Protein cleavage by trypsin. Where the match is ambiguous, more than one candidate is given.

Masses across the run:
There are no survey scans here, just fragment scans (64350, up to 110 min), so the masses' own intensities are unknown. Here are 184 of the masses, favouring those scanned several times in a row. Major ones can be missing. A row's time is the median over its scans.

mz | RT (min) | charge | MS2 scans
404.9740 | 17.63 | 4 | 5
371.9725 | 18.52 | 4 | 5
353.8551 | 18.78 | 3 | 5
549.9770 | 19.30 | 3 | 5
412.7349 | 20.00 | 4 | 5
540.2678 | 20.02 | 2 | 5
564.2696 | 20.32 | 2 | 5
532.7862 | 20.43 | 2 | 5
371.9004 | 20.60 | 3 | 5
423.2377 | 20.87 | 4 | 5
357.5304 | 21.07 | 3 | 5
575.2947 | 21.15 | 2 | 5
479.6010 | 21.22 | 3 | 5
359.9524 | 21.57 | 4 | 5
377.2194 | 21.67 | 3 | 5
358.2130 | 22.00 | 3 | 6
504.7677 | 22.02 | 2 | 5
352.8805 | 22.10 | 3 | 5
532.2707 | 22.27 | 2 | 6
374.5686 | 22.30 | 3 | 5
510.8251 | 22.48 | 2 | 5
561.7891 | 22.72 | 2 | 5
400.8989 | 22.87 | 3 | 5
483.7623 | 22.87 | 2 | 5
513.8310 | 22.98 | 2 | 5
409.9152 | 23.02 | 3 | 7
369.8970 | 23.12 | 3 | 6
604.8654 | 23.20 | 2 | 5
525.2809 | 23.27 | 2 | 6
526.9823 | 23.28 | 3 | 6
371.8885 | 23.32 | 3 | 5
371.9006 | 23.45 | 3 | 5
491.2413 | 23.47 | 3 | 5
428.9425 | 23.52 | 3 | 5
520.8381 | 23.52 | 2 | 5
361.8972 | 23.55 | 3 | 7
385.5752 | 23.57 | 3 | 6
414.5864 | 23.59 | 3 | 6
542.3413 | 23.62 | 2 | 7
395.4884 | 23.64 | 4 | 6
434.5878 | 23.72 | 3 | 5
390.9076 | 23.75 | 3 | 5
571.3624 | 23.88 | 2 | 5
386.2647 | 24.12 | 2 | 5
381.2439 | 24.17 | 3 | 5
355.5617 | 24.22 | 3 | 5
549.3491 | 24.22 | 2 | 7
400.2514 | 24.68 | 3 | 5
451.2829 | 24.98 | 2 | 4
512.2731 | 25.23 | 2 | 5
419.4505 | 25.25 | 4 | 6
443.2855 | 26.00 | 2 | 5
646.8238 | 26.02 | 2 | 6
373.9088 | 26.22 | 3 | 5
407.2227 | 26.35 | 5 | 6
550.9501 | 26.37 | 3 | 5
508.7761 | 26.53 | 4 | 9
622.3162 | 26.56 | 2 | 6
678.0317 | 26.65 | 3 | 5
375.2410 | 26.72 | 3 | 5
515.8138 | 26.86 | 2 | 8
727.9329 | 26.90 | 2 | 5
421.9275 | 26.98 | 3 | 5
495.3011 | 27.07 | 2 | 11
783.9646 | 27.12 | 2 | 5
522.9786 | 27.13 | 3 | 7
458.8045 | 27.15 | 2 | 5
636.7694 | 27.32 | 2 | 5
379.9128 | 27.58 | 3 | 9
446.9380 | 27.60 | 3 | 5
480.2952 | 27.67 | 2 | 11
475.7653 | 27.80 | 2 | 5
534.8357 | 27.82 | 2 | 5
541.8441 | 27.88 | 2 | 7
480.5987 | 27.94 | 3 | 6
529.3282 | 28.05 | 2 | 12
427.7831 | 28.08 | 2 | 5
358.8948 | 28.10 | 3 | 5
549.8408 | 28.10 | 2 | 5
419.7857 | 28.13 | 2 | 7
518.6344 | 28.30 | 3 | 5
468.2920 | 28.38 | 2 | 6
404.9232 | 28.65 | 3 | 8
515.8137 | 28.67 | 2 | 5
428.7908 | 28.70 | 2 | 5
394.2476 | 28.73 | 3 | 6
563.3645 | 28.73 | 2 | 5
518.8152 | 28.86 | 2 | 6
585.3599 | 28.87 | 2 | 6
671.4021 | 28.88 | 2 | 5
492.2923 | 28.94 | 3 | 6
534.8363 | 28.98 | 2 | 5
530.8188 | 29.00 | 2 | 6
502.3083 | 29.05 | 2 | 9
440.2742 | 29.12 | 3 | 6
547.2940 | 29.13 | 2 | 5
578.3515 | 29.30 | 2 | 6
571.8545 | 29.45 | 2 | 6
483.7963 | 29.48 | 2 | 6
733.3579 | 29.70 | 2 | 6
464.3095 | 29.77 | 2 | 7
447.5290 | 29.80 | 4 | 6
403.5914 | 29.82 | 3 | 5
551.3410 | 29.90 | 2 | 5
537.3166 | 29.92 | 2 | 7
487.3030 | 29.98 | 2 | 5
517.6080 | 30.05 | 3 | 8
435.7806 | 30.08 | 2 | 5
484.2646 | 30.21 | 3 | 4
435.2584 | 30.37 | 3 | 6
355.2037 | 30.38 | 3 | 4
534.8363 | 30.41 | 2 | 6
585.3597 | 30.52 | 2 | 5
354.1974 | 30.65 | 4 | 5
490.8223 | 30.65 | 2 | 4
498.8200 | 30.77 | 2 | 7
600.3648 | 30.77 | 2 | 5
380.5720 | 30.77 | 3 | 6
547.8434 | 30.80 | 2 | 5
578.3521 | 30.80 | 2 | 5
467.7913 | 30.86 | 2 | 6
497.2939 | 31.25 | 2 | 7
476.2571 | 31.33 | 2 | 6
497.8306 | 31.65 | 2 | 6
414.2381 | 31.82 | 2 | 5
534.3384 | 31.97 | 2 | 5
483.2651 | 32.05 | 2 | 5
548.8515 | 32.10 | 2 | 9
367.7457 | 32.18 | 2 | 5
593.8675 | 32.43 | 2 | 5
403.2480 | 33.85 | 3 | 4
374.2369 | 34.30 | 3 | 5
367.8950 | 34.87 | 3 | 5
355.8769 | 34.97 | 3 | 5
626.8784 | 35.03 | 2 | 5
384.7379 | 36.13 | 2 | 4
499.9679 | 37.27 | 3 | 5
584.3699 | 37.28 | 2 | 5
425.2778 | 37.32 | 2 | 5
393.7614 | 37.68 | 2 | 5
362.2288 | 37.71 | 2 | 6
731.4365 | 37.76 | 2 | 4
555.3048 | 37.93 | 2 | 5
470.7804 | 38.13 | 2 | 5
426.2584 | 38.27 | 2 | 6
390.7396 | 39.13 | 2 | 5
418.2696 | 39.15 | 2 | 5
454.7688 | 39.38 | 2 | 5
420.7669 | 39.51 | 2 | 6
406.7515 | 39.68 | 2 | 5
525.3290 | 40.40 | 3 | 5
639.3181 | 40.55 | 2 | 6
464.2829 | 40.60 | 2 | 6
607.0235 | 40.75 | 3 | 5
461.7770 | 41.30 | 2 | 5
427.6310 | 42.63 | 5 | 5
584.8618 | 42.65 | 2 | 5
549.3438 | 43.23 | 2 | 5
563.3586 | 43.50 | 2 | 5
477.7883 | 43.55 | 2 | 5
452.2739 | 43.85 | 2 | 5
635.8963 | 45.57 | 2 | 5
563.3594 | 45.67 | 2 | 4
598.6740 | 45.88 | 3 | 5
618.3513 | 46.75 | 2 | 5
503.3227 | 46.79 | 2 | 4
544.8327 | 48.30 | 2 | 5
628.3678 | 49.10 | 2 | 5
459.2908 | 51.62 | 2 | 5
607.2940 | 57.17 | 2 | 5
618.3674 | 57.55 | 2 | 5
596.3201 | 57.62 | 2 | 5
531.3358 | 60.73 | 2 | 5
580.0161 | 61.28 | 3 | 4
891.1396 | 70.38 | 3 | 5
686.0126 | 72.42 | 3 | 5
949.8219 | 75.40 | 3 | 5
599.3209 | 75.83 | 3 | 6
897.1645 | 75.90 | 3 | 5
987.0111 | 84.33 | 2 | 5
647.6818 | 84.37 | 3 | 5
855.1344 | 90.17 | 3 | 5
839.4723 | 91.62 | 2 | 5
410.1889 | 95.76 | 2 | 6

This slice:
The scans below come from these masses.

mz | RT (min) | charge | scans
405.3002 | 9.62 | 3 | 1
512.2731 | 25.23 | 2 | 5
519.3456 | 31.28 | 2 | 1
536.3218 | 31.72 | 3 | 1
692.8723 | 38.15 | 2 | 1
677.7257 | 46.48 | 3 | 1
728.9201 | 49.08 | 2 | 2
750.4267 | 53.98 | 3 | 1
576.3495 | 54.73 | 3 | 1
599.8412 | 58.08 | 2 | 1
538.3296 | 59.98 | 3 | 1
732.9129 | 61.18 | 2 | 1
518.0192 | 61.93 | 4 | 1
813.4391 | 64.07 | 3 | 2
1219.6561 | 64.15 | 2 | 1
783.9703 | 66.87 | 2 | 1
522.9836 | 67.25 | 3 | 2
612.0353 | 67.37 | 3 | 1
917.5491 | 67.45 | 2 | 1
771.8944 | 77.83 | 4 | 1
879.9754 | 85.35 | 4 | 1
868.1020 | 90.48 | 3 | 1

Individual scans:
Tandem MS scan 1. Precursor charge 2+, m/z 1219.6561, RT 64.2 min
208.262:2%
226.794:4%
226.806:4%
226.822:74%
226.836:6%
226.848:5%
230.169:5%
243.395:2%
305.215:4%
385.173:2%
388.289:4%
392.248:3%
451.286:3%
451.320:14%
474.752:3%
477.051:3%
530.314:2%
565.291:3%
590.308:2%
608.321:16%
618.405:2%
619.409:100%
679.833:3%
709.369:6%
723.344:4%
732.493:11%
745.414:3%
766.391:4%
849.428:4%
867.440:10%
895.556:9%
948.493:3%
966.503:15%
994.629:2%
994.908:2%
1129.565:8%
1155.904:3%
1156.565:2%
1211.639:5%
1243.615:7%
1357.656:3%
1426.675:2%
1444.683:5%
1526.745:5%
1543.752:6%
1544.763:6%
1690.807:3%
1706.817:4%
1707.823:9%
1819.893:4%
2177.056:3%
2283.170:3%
Ion assignments: {"y1": 451.320, "y3": 619.409, "y4": 732.493, "y5": 895.556, "y6": 994.629, "b1": 392.248, "b3": 608.321, "b4": 709.369, "b5": 766.391, "b6": 867.440, "b7": 966.503, "b8": 1129.565, "b9": 1243.615, "b10": 1357.656, "b11": 1444.683, "b12": 1543.752, "b13": 1706.817, "b14": 1819.893, "b3-H2O": 590.308, "b6-H2O": 849.428, "b7-H2O": 948.493, "b11-H2O": 1426.675, "b12-NH3": 1526.745, "intact tag": 305.215, "b12 M+1": 1544.763}
Plausible peptides:
1. (tmtpro)-STDTGTVYNNSVYIPAK(tmtpro) | very strong, 99%

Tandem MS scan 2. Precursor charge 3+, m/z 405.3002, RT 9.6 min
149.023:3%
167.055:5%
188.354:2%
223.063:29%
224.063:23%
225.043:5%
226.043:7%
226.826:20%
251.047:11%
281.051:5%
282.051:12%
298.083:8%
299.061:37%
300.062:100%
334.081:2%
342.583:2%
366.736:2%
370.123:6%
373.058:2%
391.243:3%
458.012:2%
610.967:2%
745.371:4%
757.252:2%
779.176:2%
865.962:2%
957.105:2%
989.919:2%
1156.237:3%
Ion assignments: none
Plausible peptides: unidentified

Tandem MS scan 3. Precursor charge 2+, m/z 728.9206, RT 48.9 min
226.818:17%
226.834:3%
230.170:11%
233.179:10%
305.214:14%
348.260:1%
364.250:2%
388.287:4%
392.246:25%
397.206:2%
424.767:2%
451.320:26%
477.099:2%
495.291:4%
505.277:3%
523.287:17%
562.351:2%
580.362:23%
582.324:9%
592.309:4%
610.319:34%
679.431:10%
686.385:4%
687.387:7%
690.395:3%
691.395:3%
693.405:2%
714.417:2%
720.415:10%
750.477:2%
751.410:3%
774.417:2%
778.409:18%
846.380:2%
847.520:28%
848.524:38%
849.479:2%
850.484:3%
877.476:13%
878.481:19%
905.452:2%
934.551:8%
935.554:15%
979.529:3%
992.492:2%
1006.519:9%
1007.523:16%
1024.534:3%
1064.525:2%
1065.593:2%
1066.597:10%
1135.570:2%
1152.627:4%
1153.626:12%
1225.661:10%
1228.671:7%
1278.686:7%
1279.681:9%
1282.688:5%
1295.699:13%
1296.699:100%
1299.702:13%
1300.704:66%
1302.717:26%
Ion assignments: {"y1": 451.320, "y2": 580.362, "y3": 679.431, "y5": 847.520, "y6": 934.551, "y7": 1065.593, "b1": 392.246, "b2": 523.287, "b3": 610.319, "b5": 778.409, "b6": 877.476, "b7": 1006.519, "y2-H2O": 562.351, "b2-H2O": 505.277, "b3-H2O": 592.309, "a1": 364.250, "a2": 495.291, "a3": 582.324, "a6": 849.479, "int. PAVE": 397.206, "intact tag": 305.214}
Plausible peptides:
1. (tmtpro)-SMSPAVEK(tmtpro) | very strong, 99%

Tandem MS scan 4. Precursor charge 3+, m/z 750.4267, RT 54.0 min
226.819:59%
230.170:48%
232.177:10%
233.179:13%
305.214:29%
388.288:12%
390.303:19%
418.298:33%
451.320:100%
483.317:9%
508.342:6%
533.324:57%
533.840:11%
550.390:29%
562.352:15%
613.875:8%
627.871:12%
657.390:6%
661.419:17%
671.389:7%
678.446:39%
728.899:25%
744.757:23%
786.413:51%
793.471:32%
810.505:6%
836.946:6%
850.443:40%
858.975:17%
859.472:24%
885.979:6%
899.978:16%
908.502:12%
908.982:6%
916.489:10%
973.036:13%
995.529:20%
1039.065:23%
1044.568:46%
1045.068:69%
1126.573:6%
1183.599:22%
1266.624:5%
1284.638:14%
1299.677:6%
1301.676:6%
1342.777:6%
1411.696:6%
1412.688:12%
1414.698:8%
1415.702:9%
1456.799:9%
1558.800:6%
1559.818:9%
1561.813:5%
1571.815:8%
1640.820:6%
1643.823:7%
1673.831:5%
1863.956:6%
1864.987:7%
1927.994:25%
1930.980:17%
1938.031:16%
Ion assignments: {"y1": 451.320, "y2": 550.390, "y3": 678.446, "y4": 793.471, "y5": 908.502, "y6": 995.529, "y7": 1126.573, "y8": 1183.599, "y9": 1284.638, "y10++": 858.975, "y11++": 916.489, "b1": 418.298, "b2": 533.324, "b3++": 483.317, "b4++": 533.840, "b5++": 562.352, "b6++": 627.871, "b7++": 671.389, "b8": 1456.799, "b8++": 728.899, "b9": 1571.815, "b9++": 786.413, "b10++": 850.443, "b11++": 899.978, "y3-NH3": 661.419, "y9-H2O": 1266.624, "a1": 390.303, "intact tag": 305.214, "y10++ M+1": 859.472}
Plausible peptides:
1. (tmtpro)-IDK(tmtpro)TGMSDDQVK(tmtpro) | very strong, 99%

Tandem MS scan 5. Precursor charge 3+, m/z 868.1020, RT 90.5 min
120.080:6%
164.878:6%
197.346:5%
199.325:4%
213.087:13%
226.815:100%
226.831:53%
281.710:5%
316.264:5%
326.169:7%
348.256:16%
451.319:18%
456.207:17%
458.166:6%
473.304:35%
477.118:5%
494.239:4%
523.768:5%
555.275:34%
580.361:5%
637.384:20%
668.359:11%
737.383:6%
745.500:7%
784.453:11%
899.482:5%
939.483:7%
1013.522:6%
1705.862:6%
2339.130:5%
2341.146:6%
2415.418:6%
Ion assignments: {"y1": 451.319, "y2": 580.361, "y3": 637.384, "y4": 784.453, "y5": 899.482, "y6": 1013.522, "b1": 456.207, "b2": 555.275, "b3": 668.359, "b4-H2O": 737.383, "int. PDI": 326.169, "immonium F": 120.080}
Plausible peptides:
1. (tmtpro)-C(triox)VLSYGAFPDIANDFGEK(tmtpro) | strong, 90%

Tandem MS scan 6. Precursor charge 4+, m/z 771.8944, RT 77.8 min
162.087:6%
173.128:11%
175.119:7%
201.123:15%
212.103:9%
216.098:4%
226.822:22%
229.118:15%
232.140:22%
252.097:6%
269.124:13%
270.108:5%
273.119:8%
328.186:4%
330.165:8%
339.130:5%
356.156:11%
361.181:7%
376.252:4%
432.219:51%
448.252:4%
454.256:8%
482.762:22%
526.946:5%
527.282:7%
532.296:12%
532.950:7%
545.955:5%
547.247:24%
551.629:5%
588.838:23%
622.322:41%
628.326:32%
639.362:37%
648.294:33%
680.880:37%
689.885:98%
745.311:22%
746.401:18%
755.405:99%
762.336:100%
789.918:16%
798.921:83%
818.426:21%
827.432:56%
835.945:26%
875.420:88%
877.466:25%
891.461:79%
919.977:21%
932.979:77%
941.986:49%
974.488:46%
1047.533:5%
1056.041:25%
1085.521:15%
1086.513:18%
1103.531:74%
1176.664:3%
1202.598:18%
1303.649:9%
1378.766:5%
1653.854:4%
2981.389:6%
Ion assignments: {"y1": 175.119, "y2": 232.140, "y3": 361.181, "y4": 432.219, "y5": 547.247, "y6": 648.294, "y7": 762.336, "y8": 875.420, "y9": 974.488, "y10": 1103.531, "y11": 1202.598, "y12": 1303.649, "b1": 376.252, "b6++": 482.762, "b7++": 532.296, "b8": 1176.664, "b8++": 588.838, "b9++": 639.362, "b10": 1378.766, "b10++": 689.885, "b11++": 755.405, "b12++": 798.921, "b13": 1653.854, "b13++": 827.432, "b14++": 891.461, "b15++": 941.986, "b17++": 1056.041, "y7-NH3": 745.311, "y10-H2O": 1085.521, "y10-NH3": 1086.513, "b10-H2O++": 680.880, "b11-H2O++": 746.401, "b12-H2O++": 789.918, "b13-H2O++": 818.426, "b15-H2O++": 932.979, "b17-NH3++": 1047.533, "int. TV-CO": 173.128, "int. TV": 201.123, "int. NT": 216.098, "int. VE": 229.118, "int. PGD": 270.108, "int. SGQ": 273.119, "int. DVL": 328.186, "int. TVE": 330.165}
Plausible peptides:
1. (tmtpro)-AYRPGDVLTTMSGQTVEVLNTDAEGR | very strong, 99%

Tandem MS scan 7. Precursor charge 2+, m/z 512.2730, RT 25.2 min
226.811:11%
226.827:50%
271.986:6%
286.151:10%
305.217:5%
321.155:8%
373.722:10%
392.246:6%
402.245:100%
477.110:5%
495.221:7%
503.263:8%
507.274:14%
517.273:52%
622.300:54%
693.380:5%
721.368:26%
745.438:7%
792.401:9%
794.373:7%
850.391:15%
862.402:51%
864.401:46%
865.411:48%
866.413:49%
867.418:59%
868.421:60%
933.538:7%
Ion assignments: {"y4": 402.245, "y5": 517.273, "b1": 392.246, "b2": 507.274, "b3": 622.300, "b4": 721.368, "b5": 792.401, "y3-NH3": 286.151, "parent-H2O++": 503.263}
Plausible peptides:
1. (tmtpro)-SDDVAGR | very strong, 99%

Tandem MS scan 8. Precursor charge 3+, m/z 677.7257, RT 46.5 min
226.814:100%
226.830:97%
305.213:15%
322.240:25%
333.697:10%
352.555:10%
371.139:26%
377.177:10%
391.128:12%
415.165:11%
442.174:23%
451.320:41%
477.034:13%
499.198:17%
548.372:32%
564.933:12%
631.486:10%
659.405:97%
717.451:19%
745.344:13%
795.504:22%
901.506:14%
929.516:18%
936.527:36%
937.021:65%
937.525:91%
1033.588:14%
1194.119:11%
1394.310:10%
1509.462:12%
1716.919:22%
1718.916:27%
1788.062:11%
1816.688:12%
Ion assignments: none
Plausible peptides: not identified

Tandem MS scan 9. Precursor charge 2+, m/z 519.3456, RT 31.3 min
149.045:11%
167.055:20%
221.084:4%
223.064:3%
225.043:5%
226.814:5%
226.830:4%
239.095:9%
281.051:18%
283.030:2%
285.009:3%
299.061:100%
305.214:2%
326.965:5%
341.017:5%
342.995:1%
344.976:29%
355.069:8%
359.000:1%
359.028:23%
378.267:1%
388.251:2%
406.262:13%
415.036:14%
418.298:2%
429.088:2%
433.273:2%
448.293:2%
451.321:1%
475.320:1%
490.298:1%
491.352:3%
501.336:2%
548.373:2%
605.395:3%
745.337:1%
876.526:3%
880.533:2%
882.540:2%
Ion assignments: none
Plausible peptides: no peptide assigned

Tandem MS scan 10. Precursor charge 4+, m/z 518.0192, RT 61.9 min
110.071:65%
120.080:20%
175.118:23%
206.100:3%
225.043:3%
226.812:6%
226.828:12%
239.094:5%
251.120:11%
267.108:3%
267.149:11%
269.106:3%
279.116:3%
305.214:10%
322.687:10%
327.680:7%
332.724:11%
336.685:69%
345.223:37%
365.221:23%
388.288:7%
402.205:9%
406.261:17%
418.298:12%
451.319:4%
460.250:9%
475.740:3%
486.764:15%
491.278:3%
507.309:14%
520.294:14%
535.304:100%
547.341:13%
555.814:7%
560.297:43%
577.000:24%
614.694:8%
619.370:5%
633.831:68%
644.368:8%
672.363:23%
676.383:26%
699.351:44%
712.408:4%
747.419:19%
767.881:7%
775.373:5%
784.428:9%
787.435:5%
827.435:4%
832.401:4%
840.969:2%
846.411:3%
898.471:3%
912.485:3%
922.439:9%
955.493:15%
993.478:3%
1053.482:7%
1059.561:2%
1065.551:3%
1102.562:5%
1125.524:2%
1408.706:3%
Ion assignments: {"y1": 175.118, "y3": 345.223, "y4": 460.250, "y6++": 365.221, "y9++": 486.764, "y10++": 560.297, "y11++": 633.831, "y12++": 699.351, "y13++": 767.881, "y14++": 832.401, "b1": 406.261, "b2": 535.304, "b3": 672.363, "b3++": 336.685, "b4++": 402.205, "b5++": 475.740, "y6-NH3": 712.408, "y7-NH3": 827.435, "y8-NH3": 898.471, "y9-NH3": 955.493, "y10-NH3": 1102.562, "b3-H2O++": 327.680, "a2": 507.309, "a3": 644.368, "int. MF-CO": 251.120, "int. EH": 267.108, "int. HM": 269.106, "int. MF": 279.116, "immonium H": 110.071, "immonium F": 120.080, "intact tag": 305.214}
Plausible peptides:
1. (tmtpro)-TEHMFFGADRIDAVR | very strong, 99%

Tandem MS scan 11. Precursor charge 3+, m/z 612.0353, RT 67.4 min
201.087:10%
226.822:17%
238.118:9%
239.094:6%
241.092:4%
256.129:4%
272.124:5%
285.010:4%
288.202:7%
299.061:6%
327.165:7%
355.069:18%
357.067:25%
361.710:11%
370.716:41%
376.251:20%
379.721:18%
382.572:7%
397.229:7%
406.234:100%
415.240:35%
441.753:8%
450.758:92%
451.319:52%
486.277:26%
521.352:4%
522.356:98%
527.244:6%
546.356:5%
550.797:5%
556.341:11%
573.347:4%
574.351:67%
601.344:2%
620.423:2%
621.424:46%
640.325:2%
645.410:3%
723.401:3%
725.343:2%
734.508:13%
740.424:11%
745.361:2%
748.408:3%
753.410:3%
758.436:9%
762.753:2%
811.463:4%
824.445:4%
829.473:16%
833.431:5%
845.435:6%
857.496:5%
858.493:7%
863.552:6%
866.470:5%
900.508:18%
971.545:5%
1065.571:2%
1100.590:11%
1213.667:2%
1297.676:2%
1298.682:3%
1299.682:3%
Ion assignments: {"y1": 451.319, "y2": 522.356, "y3": 621.424, "y4": 734.508, "y5": 863.552, "b1": 376.251, "b3": 574.351, "b5": 758.436, "b6": 829.473, "b7": 900.508, "b8": 971.545, "b9": 1100.590, "b10": 1213.667, "y9-H2O++": 573.347, "b3-H2O": 556.341, "b5-H2O": 740.424, "b6-H2O": 811.463, "a3": 546.356, "int. AE": 201.087, "int. PSA-H2O": 238.118, "int. PSA": 256.129, "int. AAE": 272.124, "int. PSAA": 327.165, "int. PSAAAE": 527.244}
Plausible peptides:
1. (tmtpro)-APTPSAAAELVAK(tmtpro) | very strong, 99%

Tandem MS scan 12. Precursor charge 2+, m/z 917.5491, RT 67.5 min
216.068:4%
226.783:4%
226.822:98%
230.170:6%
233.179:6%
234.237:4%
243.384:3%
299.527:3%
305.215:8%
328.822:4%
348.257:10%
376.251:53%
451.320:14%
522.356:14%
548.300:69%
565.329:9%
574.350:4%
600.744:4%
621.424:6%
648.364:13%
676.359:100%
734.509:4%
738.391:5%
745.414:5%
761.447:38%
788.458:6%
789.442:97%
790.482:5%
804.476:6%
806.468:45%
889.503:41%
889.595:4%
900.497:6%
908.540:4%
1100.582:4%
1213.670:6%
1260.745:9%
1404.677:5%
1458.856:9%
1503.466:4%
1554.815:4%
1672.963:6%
Same neutral mass as scan 11, in a different charge state and at about the same time. Shared peaks include scan 11's b1, b3, b9, b10, y1, y2, y3 and y4.
Ion assignments: {"y1": 451.320, "y2": 522.356, "y3": 621.424, "y4": 734.509, "y10": 1260.745, "y12": 1458.856, "b1": 376.251, "b3": 574.350, "b9": 1100.582, "b10": 1213.670, "a1": 348.257, "parent-H2O++": 908.540, "intact tag": 305.215}
Plausible peptides:
1. (tmtpro)-APTPSAAAELVAK(tmtpro) | very strong, 99%

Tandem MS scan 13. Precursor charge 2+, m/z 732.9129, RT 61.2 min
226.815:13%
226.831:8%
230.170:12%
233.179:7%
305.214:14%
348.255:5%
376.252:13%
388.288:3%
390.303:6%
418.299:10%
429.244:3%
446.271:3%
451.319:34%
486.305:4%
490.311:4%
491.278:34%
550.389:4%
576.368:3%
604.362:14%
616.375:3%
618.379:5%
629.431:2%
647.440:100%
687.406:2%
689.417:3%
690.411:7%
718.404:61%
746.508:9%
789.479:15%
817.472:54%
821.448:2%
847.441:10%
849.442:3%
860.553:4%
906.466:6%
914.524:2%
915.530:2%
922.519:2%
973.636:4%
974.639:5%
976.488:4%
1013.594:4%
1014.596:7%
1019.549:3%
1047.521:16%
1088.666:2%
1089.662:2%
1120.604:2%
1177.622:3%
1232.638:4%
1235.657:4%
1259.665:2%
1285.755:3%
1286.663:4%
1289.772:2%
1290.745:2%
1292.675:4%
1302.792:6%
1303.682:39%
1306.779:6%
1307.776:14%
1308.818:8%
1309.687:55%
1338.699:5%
Ion assignments: {"y4": 446.271, "y6": 616.375, "y8": 847.441, "y9": 976.488, "y10": 1047.521, "b1": 418.299, "b3": 618.379, "b4": 689.417, "b5": 849.442, "b6": 906.466, "b7": 1019.549, "b8": 1120.604, "b9": 1177.622, "y4-NH3": 429.244, "a1": 390.303, "a5": 821.448, "intact tag": 305.214}
Plausible peptides:
1. (tmtpro)-IAEAC(cam)GITGIR | weak, 45%
2. (tmtpro)-IAEAC(cam)GITGLR | weak, 45%
The I/L forms fit the peaks equally well.
Looks chimeric with: (tmtpro)-ADLNVPVK(tmtpro) (2+), giving y1 451.319, b2 491.278, y2 550.389, b3 604.362, y3 647.440, b4 718.404, y4 746.508, b5 817.472, y5 860.553, b6 914.524, y6 973.636, b7 1013.594, y7 1088.666

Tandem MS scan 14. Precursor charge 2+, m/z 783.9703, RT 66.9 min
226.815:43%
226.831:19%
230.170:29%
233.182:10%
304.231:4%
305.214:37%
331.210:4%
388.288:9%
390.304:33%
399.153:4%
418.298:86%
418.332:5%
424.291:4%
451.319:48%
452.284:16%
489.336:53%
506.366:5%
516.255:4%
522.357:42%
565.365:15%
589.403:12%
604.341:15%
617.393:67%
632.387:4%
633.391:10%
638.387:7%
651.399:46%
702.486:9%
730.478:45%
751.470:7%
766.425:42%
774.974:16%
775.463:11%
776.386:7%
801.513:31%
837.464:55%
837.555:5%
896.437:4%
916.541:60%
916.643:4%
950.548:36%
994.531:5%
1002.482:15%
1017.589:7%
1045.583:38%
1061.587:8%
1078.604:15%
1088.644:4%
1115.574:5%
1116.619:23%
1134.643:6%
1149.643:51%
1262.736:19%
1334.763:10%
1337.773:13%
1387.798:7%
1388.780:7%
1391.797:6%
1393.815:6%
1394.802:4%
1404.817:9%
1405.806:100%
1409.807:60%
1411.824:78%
Ion assignments: {"y1": 451.319, "y2": 522.357, "y3": 651.399, "y4": 766.425, "y5": 837.464, "y6": 950.548, "y7": 1078.604, "y8": 1149.643, "b1": 418.298, "b2": 489.336, "b3": 617.393, "b4": 730.478, "b5": 801.513, "b6": 916.541, "b7": 1045.583, "b8": 1116.619, "y3-H2O": 633.391, "y7-NH3": 1061.587, "a1": 390.304, "a3": 589.403, "a4": 702.486, "a7": 1017.589, "parent-NH3++": 775.463, "intact tag": 305.214}
Plausible peptides:
1. (tmtpro)-LAQLADEAK(tmtpro) | very strong, 99%

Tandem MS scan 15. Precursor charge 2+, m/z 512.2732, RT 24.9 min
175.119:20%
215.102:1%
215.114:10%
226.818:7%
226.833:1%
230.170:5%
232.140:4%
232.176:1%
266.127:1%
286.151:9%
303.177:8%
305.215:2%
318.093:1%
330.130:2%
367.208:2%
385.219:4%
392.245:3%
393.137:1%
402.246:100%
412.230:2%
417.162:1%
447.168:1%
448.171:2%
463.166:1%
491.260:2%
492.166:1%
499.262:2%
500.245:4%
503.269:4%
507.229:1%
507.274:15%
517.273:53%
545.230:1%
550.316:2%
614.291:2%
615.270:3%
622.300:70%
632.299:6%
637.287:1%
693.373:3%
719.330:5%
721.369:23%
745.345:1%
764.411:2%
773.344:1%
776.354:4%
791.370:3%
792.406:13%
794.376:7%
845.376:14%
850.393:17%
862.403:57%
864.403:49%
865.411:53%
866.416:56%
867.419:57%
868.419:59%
The same precursor as scan 7 and at about the same time. The peaks in common include scan 7's b1, b2, b3, b4, b5, y4 and y5.
Ion assignments: {"y1": 175.119, "y2": 232.140, "y3": 303.177, "y4": 402.246, "y5": 517.273, "y6": 632.299, "b1": 392.245, "b2": 507.274, "b3": 622.300, "b4": 721.369, "b5": 792.406, "y2-NH3": 215.114, "y3-NH3": 286.151, "y4-NH3": 385.219, "y5-H2O": 499.262, "y5-NH3": 500.245, "y6-H2O": 614.291, "y6-NH3": 615.270, "a4": 693.373, "a5": 764.411, "parent-H2O++": 503.269, "int. DV": 215.102, "int. DDV": 330.130, "intact tag": 305.215}
Plausible peptides:
1. (tmtpro)-SDDVAGR | very strong, 99%

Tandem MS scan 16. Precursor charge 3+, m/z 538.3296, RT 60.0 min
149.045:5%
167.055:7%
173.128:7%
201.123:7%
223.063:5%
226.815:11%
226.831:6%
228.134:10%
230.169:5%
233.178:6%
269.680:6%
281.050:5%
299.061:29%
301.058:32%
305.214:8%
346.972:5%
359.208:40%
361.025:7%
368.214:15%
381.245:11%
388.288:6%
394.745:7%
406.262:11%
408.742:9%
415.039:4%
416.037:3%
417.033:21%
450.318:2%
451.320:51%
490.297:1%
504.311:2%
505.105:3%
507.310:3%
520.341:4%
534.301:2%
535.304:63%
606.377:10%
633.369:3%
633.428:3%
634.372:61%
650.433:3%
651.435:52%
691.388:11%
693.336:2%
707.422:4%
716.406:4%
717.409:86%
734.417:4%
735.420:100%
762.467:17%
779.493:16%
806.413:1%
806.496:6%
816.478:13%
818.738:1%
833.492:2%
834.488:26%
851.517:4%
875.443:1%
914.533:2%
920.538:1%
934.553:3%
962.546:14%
Ion assignments: {"y1": 451.320, "y2++": 269.680, "y3": 651.435, "y4": 779.493, "b1": 406.262, "b2": 535.304, "b3": 634.372, "b4": 735.420, "b5": 834.488, "b6": 962.546, "y2-H2O": 520.341, "y3-H2O": 633.428, "y4-NH3": 762.467, "y4-H2O++": 381.245, "b4-H2O": 717.409, "b5-H2O": 816.478, "a2": 507.310, "a3": 606.377, "a4": 707.422, "a5": 806.496, "a6": 934.553, "int. VT-CO": 173.128, "int. VT": 201.123, "int. VQ": 228.134, "intact tag": 305.214}
Plausible peptides:
1. (tmtpro)-TEVTVQLSK(tmtpro) | very strong, 99%

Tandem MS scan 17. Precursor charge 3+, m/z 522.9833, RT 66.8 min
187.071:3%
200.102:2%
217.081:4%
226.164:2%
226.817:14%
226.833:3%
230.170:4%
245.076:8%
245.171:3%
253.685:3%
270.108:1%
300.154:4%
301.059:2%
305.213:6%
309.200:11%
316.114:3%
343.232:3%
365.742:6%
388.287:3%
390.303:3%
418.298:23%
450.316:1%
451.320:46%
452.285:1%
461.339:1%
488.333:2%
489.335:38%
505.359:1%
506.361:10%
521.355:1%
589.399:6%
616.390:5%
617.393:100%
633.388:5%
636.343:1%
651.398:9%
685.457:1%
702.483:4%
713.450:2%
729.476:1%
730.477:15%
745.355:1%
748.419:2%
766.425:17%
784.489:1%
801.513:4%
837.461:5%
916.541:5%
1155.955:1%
The same neutral mass as scan 14, in a different charge state and at about the same time. Shared peaks include that scan's b3, b4, b5, b6, y1, y3, y4 and y5.
Ion assignments: {"y1": 451.320, "y1++": 226.164, "y3": 651.398, "y4": 766.425, "y5": 837.461, "b1": 418.298, "b2": 489.335, "b3": 617.393, "b4": 730.477, "b5": 801.513, "b6": 916.541, "y3-H2O": 633.388, "y4-H2O": 748.419, "b4-NH3": 713.450, "b5-NH3": 784.489, "a1": 390.303, "a2": 461.339, "a3": 589.399, "a4": 702.483, "int. AD": 187.071, "int. AQ": 200.102, "int. DE-CO": 217.081, "int. DE": 245.076, "int. LAD": 300.154, "int. ADE": 316.114, "intact tag": 305.213}
Plausible peptides:
1. (tmtpro)-LAQLADEAK(tmtpro) | very strong, 99%

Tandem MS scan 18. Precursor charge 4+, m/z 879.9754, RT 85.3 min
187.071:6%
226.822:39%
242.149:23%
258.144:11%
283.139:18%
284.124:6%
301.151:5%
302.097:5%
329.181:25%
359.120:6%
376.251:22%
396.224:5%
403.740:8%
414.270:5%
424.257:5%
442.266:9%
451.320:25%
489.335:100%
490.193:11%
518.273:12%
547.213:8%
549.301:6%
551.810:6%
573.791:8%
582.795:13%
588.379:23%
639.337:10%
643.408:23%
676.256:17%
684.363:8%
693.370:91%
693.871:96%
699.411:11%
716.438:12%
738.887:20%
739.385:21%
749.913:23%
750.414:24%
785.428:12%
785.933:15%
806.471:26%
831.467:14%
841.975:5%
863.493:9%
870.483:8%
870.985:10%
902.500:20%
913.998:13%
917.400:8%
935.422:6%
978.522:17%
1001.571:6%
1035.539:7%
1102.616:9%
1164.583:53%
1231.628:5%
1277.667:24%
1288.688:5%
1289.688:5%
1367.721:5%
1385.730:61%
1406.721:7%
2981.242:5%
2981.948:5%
Ion assignments: {"y1": 451.320, "y2": 588.379, "y3": 716.438, "y4": 831.467, "y5": 902.500, "y6": 1001.571, "y7": 1102.616, "y7++": 551.810, "y9": 1288.688, "y10": 1385.730, "y10++": 693.370, "y11++": 749.913, "y12++": 785.428, "y13++": 841.975, "y14++": 870.483, "y15++": 913.998, "b1": 376.251, "b2": 489.335, "b4": 643.408, "b5": 806.471, "b6": 863.493, "b7": 978.522, "b8": 1035.539, "b9": 1164.583, "b10": 1277.667, "y3-NH3": 699.411, "y10-H2O": 1367.721, "y10-H2O++": 684.363, "int. GE": 187.071, "int. IQ": 242.149, "int. ISG": 258.144, "int. QAT-H2O": 283.139, "int. PGE": 284.124, "int. QAT": 301.151, "int. DGE": 302.097, "int. SGLA": 329.181, "int. GDGE": 359.120, "int. PGYGD": 490.193, "int. PGYGDG": 547.213, "y10++ M+1": 693.871, "y11++ M+1": 750.414, "y12++ M+1": 785.933, "y14++ M+1": 870.985, "y9 M+1": 1289.688}
Plausible peptides:
1. (tmtpro)-ALPGYGDGEIQATISGLALPGETVADQHK(tmtpro) | very strong, 99%

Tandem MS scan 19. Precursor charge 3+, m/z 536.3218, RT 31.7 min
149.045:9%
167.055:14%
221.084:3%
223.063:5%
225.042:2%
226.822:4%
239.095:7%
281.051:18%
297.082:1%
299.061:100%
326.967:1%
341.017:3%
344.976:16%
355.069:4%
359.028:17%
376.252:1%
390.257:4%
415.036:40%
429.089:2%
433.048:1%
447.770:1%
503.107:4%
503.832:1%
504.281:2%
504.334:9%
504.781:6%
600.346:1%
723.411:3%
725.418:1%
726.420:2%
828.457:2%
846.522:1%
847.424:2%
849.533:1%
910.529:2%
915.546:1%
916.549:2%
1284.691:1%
Ion assignments: {"y4++": 390.257, "y5++": 447.770, "b3": 600.346, "b5": 828.457}
Plausible peptides:
1. (tmtpro)-SHALN(deam)ATK(tmtpro)R | very weak, 35%

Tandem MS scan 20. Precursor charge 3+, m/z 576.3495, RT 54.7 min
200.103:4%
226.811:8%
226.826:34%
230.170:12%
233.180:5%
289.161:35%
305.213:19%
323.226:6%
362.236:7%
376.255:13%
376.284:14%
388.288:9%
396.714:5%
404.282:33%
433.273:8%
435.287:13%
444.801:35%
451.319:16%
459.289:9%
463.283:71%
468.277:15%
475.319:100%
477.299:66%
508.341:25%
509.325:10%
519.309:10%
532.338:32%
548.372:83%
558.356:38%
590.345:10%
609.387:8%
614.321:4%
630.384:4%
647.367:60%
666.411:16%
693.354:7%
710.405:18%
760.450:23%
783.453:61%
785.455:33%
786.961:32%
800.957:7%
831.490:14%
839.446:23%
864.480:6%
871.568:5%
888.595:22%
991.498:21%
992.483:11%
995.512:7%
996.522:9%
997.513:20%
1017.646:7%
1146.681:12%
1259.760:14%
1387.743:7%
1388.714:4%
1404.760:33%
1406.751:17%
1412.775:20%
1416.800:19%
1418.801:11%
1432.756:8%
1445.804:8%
Ion assignments: {"y5": 888.595, "y5++": 444.801, "y6": 1017.646, "y6++": 509.325, "y7": 1146.681, "y8": 1259.760, "y8++": 630.384, "b1": 468.277, "b3": 710.405, "b4": 839.446, "y5-NH3": 871.568, "intact tag": 305.213}
Plausible peptides:
1. (tmtpro)-YIEEPIK(tmtpro)AR | strong, 90%
Looks chimeric with: (tmtpro)-DVAGLAQTGTGK(tmtpro) (3+), giving y1 451.319, y2 508.341, b2 519.309, b3 590.345, y3 609.387, b4 647.367, y4 666.411, b5 760.450, b6 831.490

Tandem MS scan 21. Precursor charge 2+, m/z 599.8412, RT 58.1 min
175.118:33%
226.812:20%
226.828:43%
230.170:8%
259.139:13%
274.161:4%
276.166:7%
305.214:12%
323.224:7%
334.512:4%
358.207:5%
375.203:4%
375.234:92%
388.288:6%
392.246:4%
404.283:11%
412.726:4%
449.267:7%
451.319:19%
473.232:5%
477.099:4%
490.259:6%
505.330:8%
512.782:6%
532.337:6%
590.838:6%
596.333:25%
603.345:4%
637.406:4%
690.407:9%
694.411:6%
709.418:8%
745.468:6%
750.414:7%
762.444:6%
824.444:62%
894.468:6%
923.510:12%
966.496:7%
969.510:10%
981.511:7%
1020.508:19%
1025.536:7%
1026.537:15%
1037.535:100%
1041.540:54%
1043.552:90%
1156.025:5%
Ion assignments: {"y1": 175.118, "y2": 276.166, "y3": 375.234, "y4": 490.259, "y5": 603.345, "y6": 750.414, "b2": 449.267, "b3": 596.333, "b4": 709.418, "b5": 824.444, "b6": 923.510, "y2-NH3": 259.139, "y3-NH3": 358.207, "y4-NH3": 473.232, "parent-H2O++": 590.838, "intact tag": 305.214}
Plausible peptides:
1. (tmtpro)-GSFIDVTR | very strong, 99%

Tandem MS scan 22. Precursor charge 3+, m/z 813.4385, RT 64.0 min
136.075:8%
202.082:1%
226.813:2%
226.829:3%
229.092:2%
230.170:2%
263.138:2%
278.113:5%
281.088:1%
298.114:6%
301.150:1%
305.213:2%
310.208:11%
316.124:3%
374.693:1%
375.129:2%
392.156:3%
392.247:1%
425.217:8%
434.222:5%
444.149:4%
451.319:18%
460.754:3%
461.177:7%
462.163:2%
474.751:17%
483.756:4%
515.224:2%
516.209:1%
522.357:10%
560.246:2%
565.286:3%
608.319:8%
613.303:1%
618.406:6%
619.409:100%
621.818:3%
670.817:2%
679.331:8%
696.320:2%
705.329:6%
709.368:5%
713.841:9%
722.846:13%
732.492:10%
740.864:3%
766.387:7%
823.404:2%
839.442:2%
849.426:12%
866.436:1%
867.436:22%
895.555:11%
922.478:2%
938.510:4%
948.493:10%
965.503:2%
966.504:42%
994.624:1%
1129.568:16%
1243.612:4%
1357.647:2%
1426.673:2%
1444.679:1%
Same neutral mass as scan 1, at another charge and at about the same time. Shared peaks include scan 1's b9, b10, b11, y1, y3, y4, y5 and y6.
Ion assignments: {"y1": 451.319, "y2": 522.357, "y3": 619.409, "y3++": 310.208, "y4": 732.492, "y5": 895.555, "y6": 994.624, "b1": 392.247, "b3": 608.319, "b4": 709.368, "b5": 766.387, "b6": 867.436, "b7": 966.504, "b8": 1129.568, "b9": 1243.612, "b10": 1357.647, "b11": 1444.679, "b6-H2O": 849.426, "b7-H2O": 948.493, "b11-H2O": 1426.673, "a6": 839.442, "a7": 938.510, "int. NS": 202.082, "int. NN": 229.092, "int. VY": 263.138, "int. YN": 278.113, "int. NNS-H2O": 298.114, "int. NSV": 301.150, "int. NNS": 316.124, "int. YNN": 392.156, "immonium Y": 136.075, "intact tag": 305.213}
Plausible peptides:
1. (tmtpro)-STDTGTVYNNSVYIPAK(tmtpro) | very strong, 99%

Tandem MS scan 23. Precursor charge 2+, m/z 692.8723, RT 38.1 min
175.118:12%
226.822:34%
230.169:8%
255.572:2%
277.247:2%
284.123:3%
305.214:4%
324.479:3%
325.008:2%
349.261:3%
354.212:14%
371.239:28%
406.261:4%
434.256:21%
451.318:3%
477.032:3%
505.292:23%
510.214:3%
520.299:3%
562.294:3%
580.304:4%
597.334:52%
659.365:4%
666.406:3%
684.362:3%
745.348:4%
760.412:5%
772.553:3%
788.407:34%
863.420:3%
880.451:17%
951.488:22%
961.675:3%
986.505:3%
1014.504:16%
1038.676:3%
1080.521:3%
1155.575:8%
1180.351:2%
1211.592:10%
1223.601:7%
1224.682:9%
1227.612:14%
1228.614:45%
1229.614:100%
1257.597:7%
Ion assignments: {"y1": 175.118, "y3": 371.239, "y5": 597.334, "y8": 880.451, "y9": 951.488, "b1": 434.256, "b2": 505.292, "b4": 659.365, "b5": 788.407, "b7": 1014.504, "y3-NH3": 354.212, "y5-NH3": 580.304, "y8-NH3": 863.420, "a1": 406.261, "a5": 760.412, "a7": 986.505, "parent-NH3++": 684.362, "int. PGQ(deam)": 284.123, "int. PGQ(deam)PE": 510.214, "intact tag": 305.214}
Plausible peptides:
1. (tmtpro)-EAPGQ(deam)PEPVR | very strong, 99%

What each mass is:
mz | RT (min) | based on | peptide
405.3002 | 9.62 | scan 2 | no label
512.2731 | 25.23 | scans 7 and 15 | (tmtpro)-SDDVAGR
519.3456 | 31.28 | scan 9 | no label
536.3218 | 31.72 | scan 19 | (tmtpro)-SHALN(deam)ATK(tmtpro)R (only a guess)
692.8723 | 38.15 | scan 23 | (tmtpro)-EAPGQ(deam)PEPVR
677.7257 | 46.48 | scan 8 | no label
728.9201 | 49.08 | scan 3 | (tmtpro)-SMSPAVEK(tmtpro)
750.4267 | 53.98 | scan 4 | (tmtpro)-IDK(tmtpro)TGMSDDQVK(tmtpro)
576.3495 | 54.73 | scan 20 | (tmtpro)-YIEEPIK(tmtpro)AR
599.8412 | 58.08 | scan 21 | (tmtpro)-GSFIDVTR
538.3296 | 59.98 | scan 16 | (tmtpro)-TEVTVQLSK(tmtpro)
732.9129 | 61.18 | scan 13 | (tmtpro)-IAEAC(cam)GITGIR (I or L uncertain)
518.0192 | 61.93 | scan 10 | (tmtpro)-TEHMFFGADRIDAVR
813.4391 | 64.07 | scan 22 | (tmtpro)-STDTGTVYNNSVYIPAK(tmtpro)
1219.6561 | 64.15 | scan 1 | (tmtpro)-STDTGTVYNNSVYIPAK(tmtpro)
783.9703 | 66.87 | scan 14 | (tmtpro)-LAQLADEAK(tmtpro)
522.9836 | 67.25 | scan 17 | (tmtpro)-LAQLADEAK(tmtpro)
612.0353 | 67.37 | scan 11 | (tmtpro)-APTPSAAAELVAK(tmtpro)
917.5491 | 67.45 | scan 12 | (tmtpro)-APTPSAAAELVAK(tmtpro)
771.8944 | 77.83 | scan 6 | (tmtpro)-AYRPGDVLTTMSGQTVEVLNTDAEGR
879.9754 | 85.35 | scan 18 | (tmtpro)-ALPGYGDGEIQATISGLALPGETVADQHK(tmtpro)
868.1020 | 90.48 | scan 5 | (tmtpro)-C(triox)VLSYGAFPDIANDFGEK(tmtpro)